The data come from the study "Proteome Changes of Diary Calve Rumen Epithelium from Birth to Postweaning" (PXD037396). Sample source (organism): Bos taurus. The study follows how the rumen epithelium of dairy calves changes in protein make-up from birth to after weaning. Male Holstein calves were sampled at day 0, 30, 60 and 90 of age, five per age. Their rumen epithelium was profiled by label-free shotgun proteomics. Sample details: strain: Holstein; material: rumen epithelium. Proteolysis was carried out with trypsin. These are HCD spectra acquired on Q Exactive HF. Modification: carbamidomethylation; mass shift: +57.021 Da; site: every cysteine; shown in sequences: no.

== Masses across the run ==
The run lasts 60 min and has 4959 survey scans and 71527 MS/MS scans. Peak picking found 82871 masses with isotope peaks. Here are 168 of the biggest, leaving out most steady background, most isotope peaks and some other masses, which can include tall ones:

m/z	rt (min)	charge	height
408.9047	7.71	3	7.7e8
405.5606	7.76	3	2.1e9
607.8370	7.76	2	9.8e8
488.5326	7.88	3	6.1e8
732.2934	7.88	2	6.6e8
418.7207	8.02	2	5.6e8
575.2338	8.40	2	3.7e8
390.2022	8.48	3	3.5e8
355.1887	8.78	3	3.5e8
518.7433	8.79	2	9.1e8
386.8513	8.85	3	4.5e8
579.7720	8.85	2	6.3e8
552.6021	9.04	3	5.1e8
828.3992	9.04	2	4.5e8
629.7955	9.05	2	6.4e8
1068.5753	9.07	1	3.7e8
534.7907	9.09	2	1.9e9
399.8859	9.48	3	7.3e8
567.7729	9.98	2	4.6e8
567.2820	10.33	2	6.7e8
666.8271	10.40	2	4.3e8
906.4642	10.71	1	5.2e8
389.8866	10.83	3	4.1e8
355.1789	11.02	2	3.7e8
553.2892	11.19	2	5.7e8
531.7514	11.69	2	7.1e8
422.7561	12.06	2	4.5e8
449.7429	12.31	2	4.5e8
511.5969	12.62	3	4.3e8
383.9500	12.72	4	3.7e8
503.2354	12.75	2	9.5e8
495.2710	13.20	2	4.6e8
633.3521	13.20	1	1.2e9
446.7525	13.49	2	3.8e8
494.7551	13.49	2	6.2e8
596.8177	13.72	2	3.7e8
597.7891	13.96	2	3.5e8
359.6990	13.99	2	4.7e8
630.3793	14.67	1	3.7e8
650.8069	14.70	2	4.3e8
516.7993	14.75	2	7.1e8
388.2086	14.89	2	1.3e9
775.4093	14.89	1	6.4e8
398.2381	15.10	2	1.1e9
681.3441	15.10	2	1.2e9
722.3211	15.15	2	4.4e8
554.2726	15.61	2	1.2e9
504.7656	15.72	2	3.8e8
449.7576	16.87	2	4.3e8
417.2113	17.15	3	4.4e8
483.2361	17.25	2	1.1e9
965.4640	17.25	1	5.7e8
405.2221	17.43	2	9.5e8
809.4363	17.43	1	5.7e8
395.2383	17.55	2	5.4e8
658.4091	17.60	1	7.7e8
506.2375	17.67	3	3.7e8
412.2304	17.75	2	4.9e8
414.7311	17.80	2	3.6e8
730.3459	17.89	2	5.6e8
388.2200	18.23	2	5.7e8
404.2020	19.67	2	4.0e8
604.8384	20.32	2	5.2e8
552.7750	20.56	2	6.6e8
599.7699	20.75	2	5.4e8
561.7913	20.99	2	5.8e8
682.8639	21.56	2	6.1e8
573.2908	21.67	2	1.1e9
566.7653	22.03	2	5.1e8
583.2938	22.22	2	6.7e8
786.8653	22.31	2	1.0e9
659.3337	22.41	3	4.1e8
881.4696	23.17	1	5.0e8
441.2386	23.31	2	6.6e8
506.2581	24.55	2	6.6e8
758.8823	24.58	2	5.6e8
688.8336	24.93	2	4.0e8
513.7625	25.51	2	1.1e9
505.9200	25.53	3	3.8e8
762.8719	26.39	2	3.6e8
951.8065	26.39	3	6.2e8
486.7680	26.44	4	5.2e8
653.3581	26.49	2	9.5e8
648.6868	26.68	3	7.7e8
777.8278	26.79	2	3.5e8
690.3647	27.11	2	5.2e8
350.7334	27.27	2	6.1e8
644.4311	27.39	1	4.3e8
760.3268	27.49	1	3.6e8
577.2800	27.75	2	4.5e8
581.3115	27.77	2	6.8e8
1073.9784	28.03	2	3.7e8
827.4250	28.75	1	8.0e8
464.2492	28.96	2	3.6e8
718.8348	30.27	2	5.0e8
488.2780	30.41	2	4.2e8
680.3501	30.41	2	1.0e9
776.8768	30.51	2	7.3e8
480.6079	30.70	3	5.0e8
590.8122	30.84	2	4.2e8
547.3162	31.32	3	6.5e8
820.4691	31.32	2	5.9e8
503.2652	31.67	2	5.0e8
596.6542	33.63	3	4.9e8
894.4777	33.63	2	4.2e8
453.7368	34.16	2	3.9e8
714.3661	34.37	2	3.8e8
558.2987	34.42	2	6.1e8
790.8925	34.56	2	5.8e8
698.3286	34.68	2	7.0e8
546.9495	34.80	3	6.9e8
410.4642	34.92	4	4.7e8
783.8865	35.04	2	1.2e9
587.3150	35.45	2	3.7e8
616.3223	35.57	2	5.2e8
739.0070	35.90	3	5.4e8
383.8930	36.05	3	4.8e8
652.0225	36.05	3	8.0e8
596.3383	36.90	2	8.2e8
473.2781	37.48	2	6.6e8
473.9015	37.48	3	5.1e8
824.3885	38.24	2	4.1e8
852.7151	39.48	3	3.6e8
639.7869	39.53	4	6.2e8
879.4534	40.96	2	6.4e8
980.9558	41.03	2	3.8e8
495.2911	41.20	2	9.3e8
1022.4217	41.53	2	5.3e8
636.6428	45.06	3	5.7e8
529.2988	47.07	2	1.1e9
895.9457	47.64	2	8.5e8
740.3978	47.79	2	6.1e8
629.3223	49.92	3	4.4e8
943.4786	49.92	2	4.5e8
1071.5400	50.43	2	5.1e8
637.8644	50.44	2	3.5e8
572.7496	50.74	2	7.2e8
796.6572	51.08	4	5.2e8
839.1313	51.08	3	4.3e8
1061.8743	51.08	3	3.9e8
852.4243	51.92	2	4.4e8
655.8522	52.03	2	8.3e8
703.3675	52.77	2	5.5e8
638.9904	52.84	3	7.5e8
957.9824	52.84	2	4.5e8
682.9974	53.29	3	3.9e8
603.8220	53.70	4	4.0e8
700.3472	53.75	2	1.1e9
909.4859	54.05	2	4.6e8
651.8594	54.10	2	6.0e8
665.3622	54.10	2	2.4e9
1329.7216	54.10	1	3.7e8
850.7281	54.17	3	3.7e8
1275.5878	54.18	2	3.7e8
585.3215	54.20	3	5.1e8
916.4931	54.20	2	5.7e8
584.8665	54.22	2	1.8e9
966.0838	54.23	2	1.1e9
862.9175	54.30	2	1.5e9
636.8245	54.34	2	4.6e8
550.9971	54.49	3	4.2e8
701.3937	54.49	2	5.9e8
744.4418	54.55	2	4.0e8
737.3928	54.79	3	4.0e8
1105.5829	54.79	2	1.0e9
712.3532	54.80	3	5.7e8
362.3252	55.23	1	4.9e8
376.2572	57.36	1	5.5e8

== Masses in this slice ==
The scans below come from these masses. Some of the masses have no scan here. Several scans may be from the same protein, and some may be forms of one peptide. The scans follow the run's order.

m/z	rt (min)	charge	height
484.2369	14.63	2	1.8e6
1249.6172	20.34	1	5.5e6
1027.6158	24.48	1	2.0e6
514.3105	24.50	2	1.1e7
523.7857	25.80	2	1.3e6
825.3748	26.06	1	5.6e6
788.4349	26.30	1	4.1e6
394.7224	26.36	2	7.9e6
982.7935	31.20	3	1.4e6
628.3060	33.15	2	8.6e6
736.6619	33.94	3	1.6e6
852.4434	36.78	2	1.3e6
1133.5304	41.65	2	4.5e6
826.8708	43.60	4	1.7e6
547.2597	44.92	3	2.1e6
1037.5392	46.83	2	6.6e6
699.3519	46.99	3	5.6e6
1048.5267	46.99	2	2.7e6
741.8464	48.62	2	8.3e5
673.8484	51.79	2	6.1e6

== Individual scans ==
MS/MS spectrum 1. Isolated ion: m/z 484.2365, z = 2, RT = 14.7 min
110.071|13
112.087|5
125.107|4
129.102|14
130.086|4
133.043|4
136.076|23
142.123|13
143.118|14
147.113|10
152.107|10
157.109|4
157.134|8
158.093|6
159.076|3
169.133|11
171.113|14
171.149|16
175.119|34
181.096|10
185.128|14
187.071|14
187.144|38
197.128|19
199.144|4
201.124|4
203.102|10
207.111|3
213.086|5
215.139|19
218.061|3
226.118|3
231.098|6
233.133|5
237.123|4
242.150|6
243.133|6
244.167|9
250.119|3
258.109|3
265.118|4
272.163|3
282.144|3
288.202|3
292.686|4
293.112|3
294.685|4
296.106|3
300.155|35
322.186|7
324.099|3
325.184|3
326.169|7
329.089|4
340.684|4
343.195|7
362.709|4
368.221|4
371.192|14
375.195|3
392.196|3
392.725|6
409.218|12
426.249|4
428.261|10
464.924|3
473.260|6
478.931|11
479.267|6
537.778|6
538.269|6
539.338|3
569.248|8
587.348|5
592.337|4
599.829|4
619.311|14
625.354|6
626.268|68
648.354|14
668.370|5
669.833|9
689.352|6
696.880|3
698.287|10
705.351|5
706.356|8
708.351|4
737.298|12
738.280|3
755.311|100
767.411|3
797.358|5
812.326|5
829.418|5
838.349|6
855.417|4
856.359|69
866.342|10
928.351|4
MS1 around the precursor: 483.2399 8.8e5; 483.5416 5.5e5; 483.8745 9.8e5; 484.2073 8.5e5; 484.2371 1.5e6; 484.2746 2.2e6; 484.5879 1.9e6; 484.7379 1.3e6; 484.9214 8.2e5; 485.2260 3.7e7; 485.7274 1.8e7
Peak identities:
- y1 +K, 147.113
- y3 +NN, 375.195
- y4 +Y, 538.269
- y5 +C, 698.287
- y6 +V, 797.358
- b2 +GL, 171.113
- y1-H2O, 129.102
- y1-NH3, 130.086
- a2, 143.118
- Imm-C(cam), 133.043
- Imm-Y, 136.076
Interpretation: GLVCYNNK
Certainty: 0.90
Protein: Junctional adhesion molecule A (F11R, Q9XT56)
Apparently also in the isolation window: LTEGCSFR, 2+, precursor 485.23. Ions: y1 175.119, b2 215.139, y2 322.186, y3 409.218, y4 569.248, y5 626.268, y6 755.311, y7 856.359

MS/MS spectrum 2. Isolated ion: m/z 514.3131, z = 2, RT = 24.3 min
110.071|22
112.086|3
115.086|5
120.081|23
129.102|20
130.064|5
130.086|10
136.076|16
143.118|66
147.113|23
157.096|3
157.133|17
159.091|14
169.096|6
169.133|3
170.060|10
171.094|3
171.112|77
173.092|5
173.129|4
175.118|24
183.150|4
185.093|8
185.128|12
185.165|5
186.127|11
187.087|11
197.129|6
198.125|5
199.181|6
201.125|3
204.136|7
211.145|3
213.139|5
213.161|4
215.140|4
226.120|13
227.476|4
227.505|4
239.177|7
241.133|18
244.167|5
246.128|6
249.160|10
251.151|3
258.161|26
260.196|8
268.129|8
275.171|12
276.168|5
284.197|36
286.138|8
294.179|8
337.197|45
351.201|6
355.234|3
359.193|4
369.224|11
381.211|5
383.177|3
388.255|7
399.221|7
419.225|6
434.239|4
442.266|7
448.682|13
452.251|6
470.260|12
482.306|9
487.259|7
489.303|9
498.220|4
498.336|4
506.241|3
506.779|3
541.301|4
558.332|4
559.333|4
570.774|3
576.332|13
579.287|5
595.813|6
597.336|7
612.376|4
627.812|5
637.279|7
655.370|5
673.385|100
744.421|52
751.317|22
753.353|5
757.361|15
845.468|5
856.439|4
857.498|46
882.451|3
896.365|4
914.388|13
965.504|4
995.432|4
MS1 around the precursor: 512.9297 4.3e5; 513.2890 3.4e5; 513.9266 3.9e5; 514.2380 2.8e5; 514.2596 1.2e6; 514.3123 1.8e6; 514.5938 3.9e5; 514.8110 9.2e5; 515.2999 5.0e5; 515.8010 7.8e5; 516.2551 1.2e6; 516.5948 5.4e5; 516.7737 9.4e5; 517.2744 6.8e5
Peak identities:
- y1 +K, 147.113
- y2 +G, 204.136
- y3 +A, 275.171
- y4 +L, 388.255
- y5 +T, 489.303
- y6 +S, 576.332
- y7 +P, 673.385
- y7++, 337.197
- y8 +A, 744.421
- b2 +AV, 171.112
- b3 +I, 284.197
- b4 +A, 355.234
- y1-H2O, 129.102
- y1-NH3, 130.086
- a2, 143.118
- int PS-CO, 157.096
- int IA-CO, 157.133
- int AP, 169.096
- int PS, 185.093
- int IA, 185.128
- int VI-CO, 185.165
- int TL-H2O, 197.129
- int VI, 213.161
- int TL, 215.140
- int PST-H2O, 268.129
- int PST, 286.138
- int PSTL, 399.221
- int PSTLA, 470.260
Interpretation: AVIAPSTLAGK
Certainty: 0.99
Protein: NADH dehydrogenase [ubiquinone] 1 beta subcomplex subunit 11, mitochondrial (NDUFB11, Q8HXG5)

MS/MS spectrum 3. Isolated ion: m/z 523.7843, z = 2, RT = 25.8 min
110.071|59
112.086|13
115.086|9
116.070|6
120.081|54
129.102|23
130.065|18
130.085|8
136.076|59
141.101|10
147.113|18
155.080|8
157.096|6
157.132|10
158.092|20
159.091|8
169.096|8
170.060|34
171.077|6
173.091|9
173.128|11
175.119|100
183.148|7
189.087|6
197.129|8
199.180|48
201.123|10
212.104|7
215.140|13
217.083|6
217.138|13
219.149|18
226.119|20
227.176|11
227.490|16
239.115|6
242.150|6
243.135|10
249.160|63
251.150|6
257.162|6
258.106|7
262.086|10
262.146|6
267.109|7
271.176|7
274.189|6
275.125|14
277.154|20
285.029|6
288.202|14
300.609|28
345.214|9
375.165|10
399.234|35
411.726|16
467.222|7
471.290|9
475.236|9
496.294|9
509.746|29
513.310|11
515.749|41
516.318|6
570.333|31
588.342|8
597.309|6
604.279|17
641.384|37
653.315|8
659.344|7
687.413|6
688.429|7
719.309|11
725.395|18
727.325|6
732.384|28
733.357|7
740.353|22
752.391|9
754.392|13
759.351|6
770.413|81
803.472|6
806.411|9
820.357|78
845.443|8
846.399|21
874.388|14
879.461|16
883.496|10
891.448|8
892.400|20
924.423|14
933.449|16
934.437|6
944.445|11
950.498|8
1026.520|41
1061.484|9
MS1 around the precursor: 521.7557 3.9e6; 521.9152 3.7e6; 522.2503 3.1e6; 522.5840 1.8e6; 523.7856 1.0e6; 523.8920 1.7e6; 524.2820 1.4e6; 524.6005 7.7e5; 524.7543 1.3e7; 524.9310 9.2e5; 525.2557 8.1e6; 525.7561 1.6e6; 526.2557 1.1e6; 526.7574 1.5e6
Peak identities:
- y1 +R, 175.119
- y2 +L, 288.202
- y5 +PAG, 513.310
- y5++, 257.162
- y6 +G, 570.333
- y8 +EA, 770.413
- y9 +L, 883.496
- b2 +YL, 277.154
- y1-NH3, 158.092
- y2-NH3, 271.176
- y4-NH3, 399.234
- a2, 249.160
- int AGP, 226.119
- int AGL, 242.150
- int EAG, 258.106
- Imm-R-NH3, 112.086
- Imm-Y, 136.076
Interpretation: YLEAGPAGLR
Certainty: 0.99
Protein: Hsp70-binding protein 1 (HSPBP1, Q2KJ77)

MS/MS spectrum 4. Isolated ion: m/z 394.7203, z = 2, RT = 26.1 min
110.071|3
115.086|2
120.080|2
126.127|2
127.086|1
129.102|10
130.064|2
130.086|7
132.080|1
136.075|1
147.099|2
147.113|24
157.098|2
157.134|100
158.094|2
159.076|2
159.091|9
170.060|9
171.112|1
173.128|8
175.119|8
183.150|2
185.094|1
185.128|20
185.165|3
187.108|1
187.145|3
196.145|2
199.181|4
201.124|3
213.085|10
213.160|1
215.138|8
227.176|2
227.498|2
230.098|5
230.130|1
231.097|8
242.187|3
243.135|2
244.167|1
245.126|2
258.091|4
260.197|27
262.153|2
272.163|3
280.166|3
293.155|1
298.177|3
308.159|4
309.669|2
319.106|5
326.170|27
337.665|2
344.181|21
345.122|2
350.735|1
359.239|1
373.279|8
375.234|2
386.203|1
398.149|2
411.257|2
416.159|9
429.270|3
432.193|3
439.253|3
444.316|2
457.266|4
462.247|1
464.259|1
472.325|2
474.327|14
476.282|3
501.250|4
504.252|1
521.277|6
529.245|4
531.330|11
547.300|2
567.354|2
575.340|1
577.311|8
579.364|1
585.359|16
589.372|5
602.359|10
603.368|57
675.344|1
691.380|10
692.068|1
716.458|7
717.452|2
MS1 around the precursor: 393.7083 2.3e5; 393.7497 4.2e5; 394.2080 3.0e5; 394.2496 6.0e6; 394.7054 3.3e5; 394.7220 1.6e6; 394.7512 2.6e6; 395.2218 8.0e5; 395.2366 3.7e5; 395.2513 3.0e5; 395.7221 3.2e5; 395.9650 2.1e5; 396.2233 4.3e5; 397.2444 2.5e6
Peak identities:
- y1 +K, 147.113
- y2 +L, 260.197
- y3 +L, 373.279
- y4 +A, 444.316
- y6 +CS, 691.380
- b2 +PC, 258.091
- b3 +S, 345.122
- b4 +A, 416.159
- b5 +L, 529.245
- y1-H2O, 129.102
- y1-NH3, 130.086
- y2-H2O, 242.187
- b4-H2O, 398.149
- a2, 230.098
- a5, 501.250
- precursor-NH3++, 386.203
Interpretation: PCSALLK
Certainty: 0.99
Protein: Lysozyme C, milk isozyme (Q6B411)

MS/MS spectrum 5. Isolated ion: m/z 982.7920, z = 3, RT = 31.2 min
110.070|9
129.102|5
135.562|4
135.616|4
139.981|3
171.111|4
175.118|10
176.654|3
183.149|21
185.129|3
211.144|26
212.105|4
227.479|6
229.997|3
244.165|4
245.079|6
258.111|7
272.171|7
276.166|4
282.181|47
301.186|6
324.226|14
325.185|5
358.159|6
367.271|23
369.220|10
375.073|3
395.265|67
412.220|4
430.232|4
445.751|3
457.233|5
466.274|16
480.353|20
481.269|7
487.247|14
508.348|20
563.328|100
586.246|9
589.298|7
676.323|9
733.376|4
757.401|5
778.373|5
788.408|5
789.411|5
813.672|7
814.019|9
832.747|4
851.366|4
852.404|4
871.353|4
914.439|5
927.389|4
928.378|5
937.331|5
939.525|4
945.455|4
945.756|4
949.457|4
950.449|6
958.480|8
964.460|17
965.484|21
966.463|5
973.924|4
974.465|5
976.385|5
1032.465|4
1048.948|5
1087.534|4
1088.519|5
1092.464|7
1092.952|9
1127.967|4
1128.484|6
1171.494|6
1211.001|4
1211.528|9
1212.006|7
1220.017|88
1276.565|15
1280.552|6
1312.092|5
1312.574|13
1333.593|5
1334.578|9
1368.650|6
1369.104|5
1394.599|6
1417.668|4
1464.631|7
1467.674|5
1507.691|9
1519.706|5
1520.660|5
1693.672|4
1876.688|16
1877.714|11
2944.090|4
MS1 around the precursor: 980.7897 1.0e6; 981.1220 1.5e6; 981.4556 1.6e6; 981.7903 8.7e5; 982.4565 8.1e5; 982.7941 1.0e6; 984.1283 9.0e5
Peak identities:
- y1 +R, 175.118
- y2 +P, 272.171
- y3 +P, 369.220
- y4 +P, 466.274
- y5 +P, 563.328
- y7 +GH, 757.401
- y10 +GGS, 958.480
- y11 +E, 1087.534
- y17, 1519.706
- y20++ +CSS, 927.389
- y22++ +QD, 1048.948
- y23++ +S, 1092.464
- y24++ +A, 1127.967
- y25++ +S, 1171.494
- y26++ +P, 1220.017
- y27++ +L, 1276.565
- y28++ +A, 1312.092
- b2 +LP, 211.144
- b3 +L, 324.226
- b4 +A, 395.265
- b5 +L, 508.348
- y21-NH3++, 976.385
- y26-H2O++, 1211.001
- b15-NH3, 1467.674
- b28-H2O++, 1280.552
- a2, 183.149
- a4, 367.271
- a5, 480.353
- int LA, 185.129
- int PLA, 282.181
- int PSASQD, 586.246
- Imm-H, 110.070
Interpretation: LPLALPSASQDCSSGGSGSSEGGSGHPPPPR
Certainty: 0.99
Protein: Hsp70-binding protein 1 (HSPBP1, Q2KJ77)

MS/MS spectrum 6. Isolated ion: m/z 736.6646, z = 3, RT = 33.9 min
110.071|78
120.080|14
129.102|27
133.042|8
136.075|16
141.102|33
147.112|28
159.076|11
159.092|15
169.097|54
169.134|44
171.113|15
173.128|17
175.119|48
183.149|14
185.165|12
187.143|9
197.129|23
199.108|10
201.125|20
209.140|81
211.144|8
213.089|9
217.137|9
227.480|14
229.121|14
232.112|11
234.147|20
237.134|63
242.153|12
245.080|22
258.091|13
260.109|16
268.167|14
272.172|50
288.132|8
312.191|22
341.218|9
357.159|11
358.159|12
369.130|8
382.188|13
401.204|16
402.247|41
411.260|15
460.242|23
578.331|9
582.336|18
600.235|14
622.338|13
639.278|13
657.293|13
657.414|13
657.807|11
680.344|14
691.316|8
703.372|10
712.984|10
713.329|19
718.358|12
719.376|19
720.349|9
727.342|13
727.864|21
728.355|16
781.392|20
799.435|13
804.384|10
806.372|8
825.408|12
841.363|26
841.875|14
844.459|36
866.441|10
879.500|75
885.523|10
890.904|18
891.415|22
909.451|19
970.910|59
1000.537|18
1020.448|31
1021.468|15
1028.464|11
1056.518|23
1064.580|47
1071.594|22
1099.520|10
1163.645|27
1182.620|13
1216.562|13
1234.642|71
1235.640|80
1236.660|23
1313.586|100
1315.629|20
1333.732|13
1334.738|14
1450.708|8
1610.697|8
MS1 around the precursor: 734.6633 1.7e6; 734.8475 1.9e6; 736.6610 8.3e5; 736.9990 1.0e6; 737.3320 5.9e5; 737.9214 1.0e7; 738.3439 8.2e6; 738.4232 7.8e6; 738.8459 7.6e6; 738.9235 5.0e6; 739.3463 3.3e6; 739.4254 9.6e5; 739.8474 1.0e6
Peak identities:
- y1 +R, 175.119
- y4 +GGL, 402.247
- y6 +YD, 680.344
- y7 +T, 781.392
- y8 +Q, 909.451
- y9 +F, 1056.518
- y10 +C, 1216.562
- y11 +P, 1313.586
- y11++, 657.293
- y13 +CH, 1610.697
- y14++ +A, 841.363
- y15++ +V, 890.904
- y16++ +C, 970.910
- y17++ +V, 1020.448
- y18+++ +P, 712.984
- b2 +AP, 169.097
- b3 +V, 268.167
- y7-H2O++, 382.188
- y8-H2O, 891.415
- a2, 141.102
- int PVC, 357.159
- Imm-H, 110.071
- Imm-F, 120.080
- Imm-C(cam), 133.042
- Imm-Y, 136.075
Interpretation: APVCVACHPCFQTYDGGLR
Certainty: 0.99
Protein: Laminin subunit beta 3 (LAMB3, F1MMK1)

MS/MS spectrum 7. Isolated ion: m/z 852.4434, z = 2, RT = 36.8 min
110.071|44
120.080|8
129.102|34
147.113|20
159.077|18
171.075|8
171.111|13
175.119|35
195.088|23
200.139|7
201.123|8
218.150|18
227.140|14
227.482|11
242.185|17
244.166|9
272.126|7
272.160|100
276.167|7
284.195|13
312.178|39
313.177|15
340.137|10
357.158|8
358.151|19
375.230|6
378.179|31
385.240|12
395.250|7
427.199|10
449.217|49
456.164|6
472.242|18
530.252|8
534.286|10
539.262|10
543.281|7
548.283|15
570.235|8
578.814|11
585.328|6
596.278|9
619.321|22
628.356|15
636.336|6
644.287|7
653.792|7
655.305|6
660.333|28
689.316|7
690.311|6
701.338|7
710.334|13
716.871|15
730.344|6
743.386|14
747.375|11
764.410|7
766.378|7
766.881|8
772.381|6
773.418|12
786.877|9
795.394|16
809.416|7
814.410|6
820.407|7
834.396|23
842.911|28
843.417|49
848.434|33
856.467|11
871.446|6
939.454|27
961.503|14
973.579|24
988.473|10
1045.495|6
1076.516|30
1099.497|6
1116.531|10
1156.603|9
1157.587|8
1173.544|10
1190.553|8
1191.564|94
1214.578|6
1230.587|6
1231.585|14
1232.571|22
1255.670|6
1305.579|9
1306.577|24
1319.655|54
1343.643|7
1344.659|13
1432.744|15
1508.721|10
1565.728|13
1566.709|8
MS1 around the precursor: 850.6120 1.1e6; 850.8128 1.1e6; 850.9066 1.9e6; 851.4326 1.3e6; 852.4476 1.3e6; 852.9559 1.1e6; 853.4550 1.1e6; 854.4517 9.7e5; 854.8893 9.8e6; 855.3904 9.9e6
Peak identities:
- y1 +K, 147.113
- y2 +A, 218.150
- y3 +C, 378.179
- y4 +A, 449.217
- y5 +V, 548.283
- y6 +A, 619.321
- y7 +Q, 747.375
- y8 +T, 848.434
- y9 +I, 961.503
- y11 +DD, 1191.564
- y11++, 596.278
- y12 +K, 1319.655
- y12++, 660.333
- y13 +L, 1432.744
- y13++, 716.871
- y14++ +L, 773.418
- b2 +SA, 159.077
- b3 +L, 272.160
- b4 +L, 385.240
- b6 +KD, 628.356
- b7 +D, 743.386
- b8 +I, 856.467
- b11 +TQA, 1156.603
- b11++, 578.814
- b12 +V, 1255.670
- y1-H2O, 129.102
- y2-H2O, 200.139
- y2-NH3, 201.123
- y7-NH3, 730.344
- y10-NH3++, 530.252
- y11-H2O, 1173.544
- y14-H2O++, 764.410
- b10-H2O++, 534.286
- a3, 244.166
- int AV, 171.111
- int LK, 242.185
- int LKDD, 472.242
Interpretation: SALLKDDITQAVACAK
Certainty: 0.90
Protein: Lysozyme C, milk isozyme (Q6B411)

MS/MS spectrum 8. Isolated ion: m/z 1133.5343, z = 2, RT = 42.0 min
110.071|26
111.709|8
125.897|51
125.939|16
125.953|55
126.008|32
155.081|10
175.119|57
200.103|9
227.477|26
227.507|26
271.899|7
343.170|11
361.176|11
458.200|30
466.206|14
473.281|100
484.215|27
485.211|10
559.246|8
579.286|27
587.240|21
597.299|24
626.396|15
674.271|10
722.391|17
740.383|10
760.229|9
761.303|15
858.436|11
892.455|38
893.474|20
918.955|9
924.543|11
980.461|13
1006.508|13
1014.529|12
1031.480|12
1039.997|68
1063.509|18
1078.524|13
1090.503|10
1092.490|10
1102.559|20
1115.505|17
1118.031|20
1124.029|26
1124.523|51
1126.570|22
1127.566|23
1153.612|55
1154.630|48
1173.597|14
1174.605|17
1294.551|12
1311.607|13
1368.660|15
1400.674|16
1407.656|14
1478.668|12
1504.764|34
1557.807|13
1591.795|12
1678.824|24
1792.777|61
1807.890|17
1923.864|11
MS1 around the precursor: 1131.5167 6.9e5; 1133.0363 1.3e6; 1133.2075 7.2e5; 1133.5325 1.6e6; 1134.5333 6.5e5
Peak identities: no ion series assigned
Interpretation: unidentified

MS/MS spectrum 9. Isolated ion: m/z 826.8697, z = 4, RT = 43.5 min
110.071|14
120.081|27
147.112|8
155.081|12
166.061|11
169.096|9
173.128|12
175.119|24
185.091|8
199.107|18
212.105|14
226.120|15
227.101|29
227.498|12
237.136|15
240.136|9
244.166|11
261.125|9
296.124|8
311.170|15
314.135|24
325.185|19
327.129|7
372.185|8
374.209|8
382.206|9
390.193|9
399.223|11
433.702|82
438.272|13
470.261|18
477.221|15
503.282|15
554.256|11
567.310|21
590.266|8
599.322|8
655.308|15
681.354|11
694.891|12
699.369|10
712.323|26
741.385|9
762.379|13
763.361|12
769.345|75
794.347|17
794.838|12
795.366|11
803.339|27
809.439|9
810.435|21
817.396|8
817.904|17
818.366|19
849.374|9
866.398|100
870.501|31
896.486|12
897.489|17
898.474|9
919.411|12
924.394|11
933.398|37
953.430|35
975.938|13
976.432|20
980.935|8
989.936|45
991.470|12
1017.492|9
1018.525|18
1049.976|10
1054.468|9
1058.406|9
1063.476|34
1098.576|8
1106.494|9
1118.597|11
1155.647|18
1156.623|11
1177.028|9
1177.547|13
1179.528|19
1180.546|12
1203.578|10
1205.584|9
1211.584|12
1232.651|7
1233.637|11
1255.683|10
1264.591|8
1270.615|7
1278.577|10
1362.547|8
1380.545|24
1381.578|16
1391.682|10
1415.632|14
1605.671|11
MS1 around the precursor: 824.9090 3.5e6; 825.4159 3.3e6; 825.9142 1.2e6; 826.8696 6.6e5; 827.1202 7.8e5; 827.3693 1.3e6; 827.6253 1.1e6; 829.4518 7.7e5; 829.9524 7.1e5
Peak identities:
- y1 +R, 175.119
- y4 +SYE, 554.256
- y5 +T, 655.308
- y6 +G, 712.323
- y7 +G, 769.345
- y8 +P, 866.398
- y8++, 433.702
- y9 +S, 953.430
- y9++, 477.221
- y11 +PE, 1179.528
- y11++, 590.266
- y21+++, 795.366
- b8, 1058.406
- b11 +GQH, 1380.545
- b13 +PQ, 1605.671
- b13++, 803.339
- b15++ +PY, 933.398
- b16++ +I, 989.936
- b17++ +F, 1063.476
- y8-NH3, 849.374
- b11-H2O, 1362.547
- b15-H2O++, 924.394
- b16-H2O++, 980.935
- b17-H2O++, 1054.468
- int PG, 155.081
- int SP, 185.091
- int PE-CO, 199.107
- int PQ, 226.120
- int PE, 227.101
- int PY, 261.125
- int PES-H2O, 296.124
- int PES, 314.135
- int PYI, 374.209
- int PQPYI, 599.322
- Imm-H, 110.071
- Imm-F, 120.081
Interpretation: EAEEEFWHGQHPQPYIFPESPGGTSYER
Certainty: 0.99
Protein: NADH dehydrogenase [ubiquinone] 1 beta subcomplex subunit 9 (NDUFB9, Q02369)

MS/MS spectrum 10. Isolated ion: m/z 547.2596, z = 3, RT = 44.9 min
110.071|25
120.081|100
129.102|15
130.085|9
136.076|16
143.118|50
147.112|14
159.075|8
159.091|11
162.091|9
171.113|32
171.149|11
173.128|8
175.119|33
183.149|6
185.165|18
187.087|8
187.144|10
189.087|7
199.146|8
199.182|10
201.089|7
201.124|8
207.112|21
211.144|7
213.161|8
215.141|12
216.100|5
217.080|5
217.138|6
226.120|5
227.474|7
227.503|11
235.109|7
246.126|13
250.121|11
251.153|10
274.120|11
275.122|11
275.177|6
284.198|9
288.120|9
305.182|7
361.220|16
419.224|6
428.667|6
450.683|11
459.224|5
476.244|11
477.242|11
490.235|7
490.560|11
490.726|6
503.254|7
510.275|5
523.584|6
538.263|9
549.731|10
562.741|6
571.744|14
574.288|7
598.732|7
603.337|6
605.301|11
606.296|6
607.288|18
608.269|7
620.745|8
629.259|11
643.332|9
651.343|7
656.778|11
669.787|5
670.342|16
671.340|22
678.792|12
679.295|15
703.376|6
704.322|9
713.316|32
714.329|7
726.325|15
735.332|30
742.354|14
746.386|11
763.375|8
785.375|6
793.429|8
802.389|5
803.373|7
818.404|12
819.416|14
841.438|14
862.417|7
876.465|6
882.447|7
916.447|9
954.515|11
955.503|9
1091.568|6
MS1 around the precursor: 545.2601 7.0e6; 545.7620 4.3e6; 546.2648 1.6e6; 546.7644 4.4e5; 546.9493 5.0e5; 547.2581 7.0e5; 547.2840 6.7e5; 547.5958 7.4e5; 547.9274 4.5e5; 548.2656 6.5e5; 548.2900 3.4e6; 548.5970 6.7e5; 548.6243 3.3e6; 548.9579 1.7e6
Peak identities: no ion series assigned
Interpretation: not identified
Several fragments fit a peptide of similar m/z: FSAELHLVHWNSAK, 3+, precursor 546.95. Ions: y1 147.112, b2 235.109, y3 305.182, y4 419.224, y5 605.301, y8 954.515, y9 1091.568

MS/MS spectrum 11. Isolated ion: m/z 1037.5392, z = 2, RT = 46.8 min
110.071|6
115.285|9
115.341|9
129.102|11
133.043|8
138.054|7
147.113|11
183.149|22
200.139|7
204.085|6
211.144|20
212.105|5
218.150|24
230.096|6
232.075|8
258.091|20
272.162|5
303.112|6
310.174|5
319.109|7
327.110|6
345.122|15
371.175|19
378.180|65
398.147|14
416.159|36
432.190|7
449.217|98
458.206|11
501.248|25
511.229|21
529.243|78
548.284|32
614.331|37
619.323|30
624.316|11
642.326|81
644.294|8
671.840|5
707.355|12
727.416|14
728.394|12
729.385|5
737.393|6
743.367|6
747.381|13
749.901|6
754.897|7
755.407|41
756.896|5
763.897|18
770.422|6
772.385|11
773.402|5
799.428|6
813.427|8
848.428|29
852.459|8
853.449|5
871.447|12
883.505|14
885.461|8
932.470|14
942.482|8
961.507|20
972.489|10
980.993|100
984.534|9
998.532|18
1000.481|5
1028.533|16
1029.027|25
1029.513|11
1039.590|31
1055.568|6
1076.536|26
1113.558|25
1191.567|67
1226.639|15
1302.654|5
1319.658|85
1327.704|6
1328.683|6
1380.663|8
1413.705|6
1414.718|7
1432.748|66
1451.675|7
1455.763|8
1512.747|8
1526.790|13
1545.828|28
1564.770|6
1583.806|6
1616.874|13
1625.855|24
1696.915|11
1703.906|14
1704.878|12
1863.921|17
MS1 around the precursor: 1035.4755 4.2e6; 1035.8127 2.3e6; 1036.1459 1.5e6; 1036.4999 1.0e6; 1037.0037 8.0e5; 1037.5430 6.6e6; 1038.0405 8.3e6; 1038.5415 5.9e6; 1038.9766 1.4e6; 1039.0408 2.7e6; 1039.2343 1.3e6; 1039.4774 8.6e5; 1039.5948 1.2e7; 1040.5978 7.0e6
Against scan 7, this peptide measures about 370.19 Da heavier. The peaks in common include that scan's y5, y6, y7, y8, y9, y11, y12 and y13. Moved by the same mass, divided by the ion's charge: scan 7's b6 to 998.532 (b9 here), b7 to 1113.558 (b10 here), b8 to 1226.639 (b11 here), b11 to 1526.790 (b14 here), b11++ to 763.897 (b14++ here).
Peak identities:
- y1 +K, 147.113
- y2 +A, 218.150
- y3 +C, 378.180
- y4 +A, 449.217
- y5 +V, 548.284
- y6 +A, 619.323
- y7 +Q, 747.381
- y8 +T, 848.428
- y9 +I, 961.507
- y10 +D, 1076.536
- y11 +D, 1191.567
- y12 +K, 1319.658
- y13 +L, 1432.748
- y14 +L, 1545.828
- y15 +A, 1616.874
- y16 +S, 1703.906
- y16++, 852.459
- y17 +C, 1863.921
- y17++, 932.470
- y18++ +P, 980.993
- b2 +IP, 211.144
- b3 +C, 371.175
- b4 +S, 458.206
- b5 +A, 529.243
- b6 +L, 642.326
- b7 +L, 755.407
- b8 +K, 883.505
- b9 +D, 998.532
- b10 +D, 1113.558
- b11 +I, 1226.639
- b12 +T, 1327.704
- b13 +Q, 1455.763
- b14 +A, 1526.790
- b14++, 763.897
- b15 +V, 1625.855
- b15++, 813.427
- y1-H2O, 129.102
- y2-H2O, 200.139
- y4-NH3, 432.190
- y18-NH3++, 972.489
- b5-H2O, 511.229
- b6-H2O, 624.316
- b7-H2O, 737.393
- b14-H2O++, 754.897
- a2, 183.149
- a5, 501.248
- a6, 614.331
- a7, 727.416
- precursor-H2O++, 1028.533
- precursor-NH3++, 1029.027
- int PC-CO, 230.096
- int AC, 232.075
- int PC, 258.091
- int SAL, 272.162
- int ACA, 303.112
- int CSA, 319.109
- int PCS-H2O, 327.110
- int PCS, 345.122
- int PCSA, 416.159
- Imm-C(cam), 133.043
Interpretation: IPCSALLKDDITQAVACAK
Certainty: 0.99
Protein: Lysozyme C, milk isozyme (Q6B411)

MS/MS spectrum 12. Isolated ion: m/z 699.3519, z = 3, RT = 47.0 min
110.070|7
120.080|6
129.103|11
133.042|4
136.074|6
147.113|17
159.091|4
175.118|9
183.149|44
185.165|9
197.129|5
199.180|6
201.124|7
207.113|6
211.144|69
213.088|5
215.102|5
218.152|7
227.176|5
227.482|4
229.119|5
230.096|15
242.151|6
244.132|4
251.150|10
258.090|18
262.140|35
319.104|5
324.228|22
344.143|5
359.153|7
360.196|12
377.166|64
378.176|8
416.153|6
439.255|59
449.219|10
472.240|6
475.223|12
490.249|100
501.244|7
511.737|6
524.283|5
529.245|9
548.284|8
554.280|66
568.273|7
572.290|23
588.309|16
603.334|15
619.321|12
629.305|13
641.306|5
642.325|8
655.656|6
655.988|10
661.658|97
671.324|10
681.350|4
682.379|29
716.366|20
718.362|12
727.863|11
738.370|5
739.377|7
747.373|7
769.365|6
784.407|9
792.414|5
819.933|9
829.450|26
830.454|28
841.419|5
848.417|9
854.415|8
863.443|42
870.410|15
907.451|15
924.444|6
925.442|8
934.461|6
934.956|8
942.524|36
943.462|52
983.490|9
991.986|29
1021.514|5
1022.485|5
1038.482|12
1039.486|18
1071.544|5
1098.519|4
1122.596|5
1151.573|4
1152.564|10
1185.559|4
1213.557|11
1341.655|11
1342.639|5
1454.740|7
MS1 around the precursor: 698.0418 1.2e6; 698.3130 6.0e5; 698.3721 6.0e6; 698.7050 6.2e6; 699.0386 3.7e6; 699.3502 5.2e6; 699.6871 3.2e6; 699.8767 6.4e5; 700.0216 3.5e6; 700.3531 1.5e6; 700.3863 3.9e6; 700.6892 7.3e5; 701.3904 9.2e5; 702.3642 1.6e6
Relative to scan 11, the neutral mass is about 21.97 Da heavier. Recurring here: that scan's y1, y2, y3, y4, y5, y6, y7 and y8. Shifted by that mass, divided by the ion's charge: that scan's y10 to 1098.519, y11 to 1213.557, y12 to 1341.655, y13 to 1454.740, y16++ to 863.443.
Peak identities:
- y1 +K, 147.113
- y2 +A, 218.152
- y3 +C, 378.176
- y4 +A, 449.219
- y5 +V, 548.284
- y6 +A, 619.321
- y7 +Q, 747.373
- y8 +T, 848.417
- y10 +D[Cation:Na]I, 1098.519
- y11 +D, 1213.557
- y12 +K, 1341.655
- y12++, 671.324
- y13 +L, 1454.740
- y13++, 727.863
- y14++ +L, 784.407
- y15++ +A, 819.933
- y16++ +S, 863.443
- y17++ +C, 943.462
- y17+++, 629.305
- y18++ +P, 991.986
- y18+++, 661.658
- b2 +IP, 211.144
- b5 +CSA, 529.245
- b6 +L, 642.325
- b10++, 568.273
- b13++ +ITQ, 739.377
- y1-H2O, 129.103
- y2-NH3, 201.124
- y17-H2O++, 934.461
- y17-NH3++, 934.956
- y18-NH3++, 983.490
- a2, 183.149
- int AVA, 242.151
- int CSA, 319.104
- Imm-C(cam), 133.042
Interpretation: IPCSALLKDDITQAVACAK with a sodium ion in place of a proton (+21.982 Da); the site is not settled
Certainty: 0.90
Protein: Lysozyme C, milk isozyme (Q6B411)

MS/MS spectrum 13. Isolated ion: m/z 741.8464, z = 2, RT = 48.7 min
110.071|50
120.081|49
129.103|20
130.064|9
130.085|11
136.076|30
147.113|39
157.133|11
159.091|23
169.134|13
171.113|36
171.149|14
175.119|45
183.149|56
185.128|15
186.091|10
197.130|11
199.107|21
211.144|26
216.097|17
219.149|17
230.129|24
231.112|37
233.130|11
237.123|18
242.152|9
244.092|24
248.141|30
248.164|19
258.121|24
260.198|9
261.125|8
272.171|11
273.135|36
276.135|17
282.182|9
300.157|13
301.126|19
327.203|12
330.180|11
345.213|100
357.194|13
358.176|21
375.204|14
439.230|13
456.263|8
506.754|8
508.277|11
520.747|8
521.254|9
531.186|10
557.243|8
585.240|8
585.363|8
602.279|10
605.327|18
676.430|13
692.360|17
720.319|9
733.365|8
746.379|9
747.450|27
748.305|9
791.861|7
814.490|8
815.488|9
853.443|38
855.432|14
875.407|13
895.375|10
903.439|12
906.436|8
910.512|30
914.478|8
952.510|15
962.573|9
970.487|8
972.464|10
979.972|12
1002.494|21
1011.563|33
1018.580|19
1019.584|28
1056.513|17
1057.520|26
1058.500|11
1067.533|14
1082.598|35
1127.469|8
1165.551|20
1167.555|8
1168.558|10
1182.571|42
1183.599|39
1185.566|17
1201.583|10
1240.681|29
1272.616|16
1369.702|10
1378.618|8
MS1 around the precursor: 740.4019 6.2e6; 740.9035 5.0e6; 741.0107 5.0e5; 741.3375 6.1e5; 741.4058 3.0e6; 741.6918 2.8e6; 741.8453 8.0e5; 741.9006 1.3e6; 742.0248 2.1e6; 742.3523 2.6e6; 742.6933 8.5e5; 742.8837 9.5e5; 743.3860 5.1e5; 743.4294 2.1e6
Peak identities:
- y1 +R, 175.119
- y3 +YT, 439.230
- y7, 853.443
- y8 +V, 952.510
- y9 +D, 1067.533
- y10 +D, 1182.571
- b2 +NW, 301.126
- b4 +DD, 531.186
- y10-NH3, 1165.551
- a2, 273.135
- Imm-Y, 136.076
- Imm-W, 159.091
Interpretation: NWDDVLSVDYTR
Certainty: 0.99
Protein: FLII actin remodeling protein (FLII, A0AAA9TV36)
Apparently also in the isolation window: QFVVFEGNHYFYSPYPTK, 3+, precursor 741.69. Ions: y1 147.113, b2 276.135, y3 345.213, b3 375.204, y4 508.277, y5 605.327, y6 692.360, y8 1002.494, b9 1058.500

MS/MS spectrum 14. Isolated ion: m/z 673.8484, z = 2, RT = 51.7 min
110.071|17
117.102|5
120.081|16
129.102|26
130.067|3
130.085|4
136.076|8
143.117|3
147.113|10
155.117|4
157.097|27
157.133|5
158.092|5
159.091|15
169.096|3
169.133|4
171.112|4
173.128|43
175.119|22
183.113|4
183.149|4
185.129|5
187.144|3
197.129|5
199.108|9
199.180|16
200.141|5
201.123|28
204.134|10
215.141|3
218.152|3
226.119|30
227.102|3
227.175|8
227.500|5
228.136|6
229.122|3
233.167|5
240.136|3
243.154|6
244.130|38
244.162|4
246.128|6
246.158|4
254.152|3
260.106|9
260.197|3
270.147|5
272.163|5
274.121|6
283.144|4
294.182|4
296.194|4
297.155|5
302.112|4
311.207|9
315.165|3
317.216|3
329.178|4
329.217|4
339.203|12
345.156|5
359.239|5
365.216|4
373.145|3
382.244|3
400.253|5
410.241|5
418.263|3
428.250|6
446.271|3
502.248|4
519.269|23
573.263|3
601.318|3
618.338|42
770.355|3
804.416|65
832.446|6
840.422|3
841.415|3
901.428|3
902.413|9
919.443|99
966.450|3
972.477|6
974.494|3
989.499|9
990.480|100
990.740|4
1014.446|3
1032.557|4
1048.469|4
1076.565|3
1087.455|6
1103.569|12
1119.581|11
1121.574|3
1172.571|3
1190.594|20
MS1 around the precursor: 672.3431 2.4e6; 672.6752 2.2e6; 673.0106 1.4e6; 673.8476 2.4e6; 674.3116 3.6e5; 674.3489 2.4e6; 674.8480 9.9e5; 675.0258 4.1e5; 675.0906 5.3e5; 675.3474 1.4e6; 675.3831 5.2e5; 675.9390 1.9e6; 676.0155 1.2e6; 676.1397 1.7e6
Peak identities:
- y1 +R, 175.119
- y2 +A, 246.158
- y3 +L, 359.239
- y4 +C, 519.269
- y5 +V, 618.338
- y6 +W, 804.416
- y7 +N[Deamidated], 919.443
- y8 +A, 990.480
- y9 +L, 1103.569
- y10 +S, 1190.594
- b2 +GV, 157.097
- b3 +S, 244.130
- b5 +LA, 428.250
- b11, 1172.571
- y1-NH3, 158.092
- y4-NH3, 502.248
- y7-NH3, 902.413
- b3-H2O, 226.119
- b4-H2O, 339.203
- b5-H2O, 410.241
- a2, 129.102
- a5, 400.253
- int LA-CO, 157.133
- int SL-CO, 173.128
- int SL-H2O, 183.113
- int LA, 185.129
- int SL, 201.123
- int CL-CO, 246.128
- int VC, 260.106
- int CL, 274.121
- int N[Deamidated]W, 302.112
- int CLA, 345.156
- Imm-W, 159.091
Interpretation: GVSLAN[Deamidated]WVCLAR
Certainty: 0.99
Protein: Lysozyme C, milk isozyme (Q6B411)

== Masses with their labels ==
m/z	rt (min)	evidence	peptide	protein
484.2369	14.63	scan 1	GLVCYNNK	F11R
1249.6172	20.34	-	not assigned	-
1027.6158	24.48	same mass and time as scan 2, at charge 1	AVIAPSTLAGK	NDUFB11
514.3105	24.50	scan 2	AVIAPSTLAGK	NDUFB11
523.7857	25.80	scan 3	YLEAGPAGLR	HSPBP1
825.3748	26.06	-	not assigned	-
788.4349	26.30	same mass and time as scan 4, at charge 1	PCSALLK	Lysozyme C, milk isozyme (Q6B411)
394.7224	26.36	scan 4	PCSALLK	Lysozyme C, milk isozyme (Q6B411)
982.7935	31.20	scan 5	LPLALPSASQDCSSGGSGSSEGGSGHPPPPR	HSPBP1
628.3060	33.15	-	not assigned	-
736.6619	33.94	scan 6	APVCVACHPCFQTYDGGLR	LAMB3
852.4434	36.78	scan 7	SALLKDDITQAVACAK	Lysozyme C, milk isozyme (Q6B411)
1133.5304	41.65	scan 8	not assigned	-
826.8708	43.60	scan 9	EAEEEFWHGQHPQPYIFPESPGGTSYER	NDUFB9
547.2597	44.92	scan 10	not assigned	-
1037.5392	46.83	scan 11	IPCSALLKDDITQAVACAK	Lysozyme C, milk isozyme (Q6B411)
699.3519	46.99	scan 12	IPCSALLKDDITQAVACAK with a sodium ion in place of a proton (+21.982 Da) (unlocalised)	Lysozyme C, milk isozyme (Q6B411)
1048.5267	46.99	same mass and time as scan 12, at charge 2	IPCSALLKDDITQAVACAK + a sodium ion in place of a proton (+21.982 Da) (site open)	Lysozyme C, milk isozyme (Q6B411)
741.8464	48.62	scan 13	NWDDVLSVDYTR	FLII
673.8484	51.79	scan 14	GVSLAN[Deamidated]WVCLAR	Lysozyme C, milk isozyme (Q6B411)

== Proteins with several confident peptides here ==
- Scans 3 and 5: 2 peptides of Hsp70-binding protein 1 (HSPBP1, Q2KJ77). These scans cover residues 11-41 and 151-160 of its 357 residues.
- Scans 4, 7, 11, 12 and 14: 4 peptides of Lysozyme C, milk isozyme (Q6B411). These scans cover residues 40-51 and 97-115 of its 148 residues.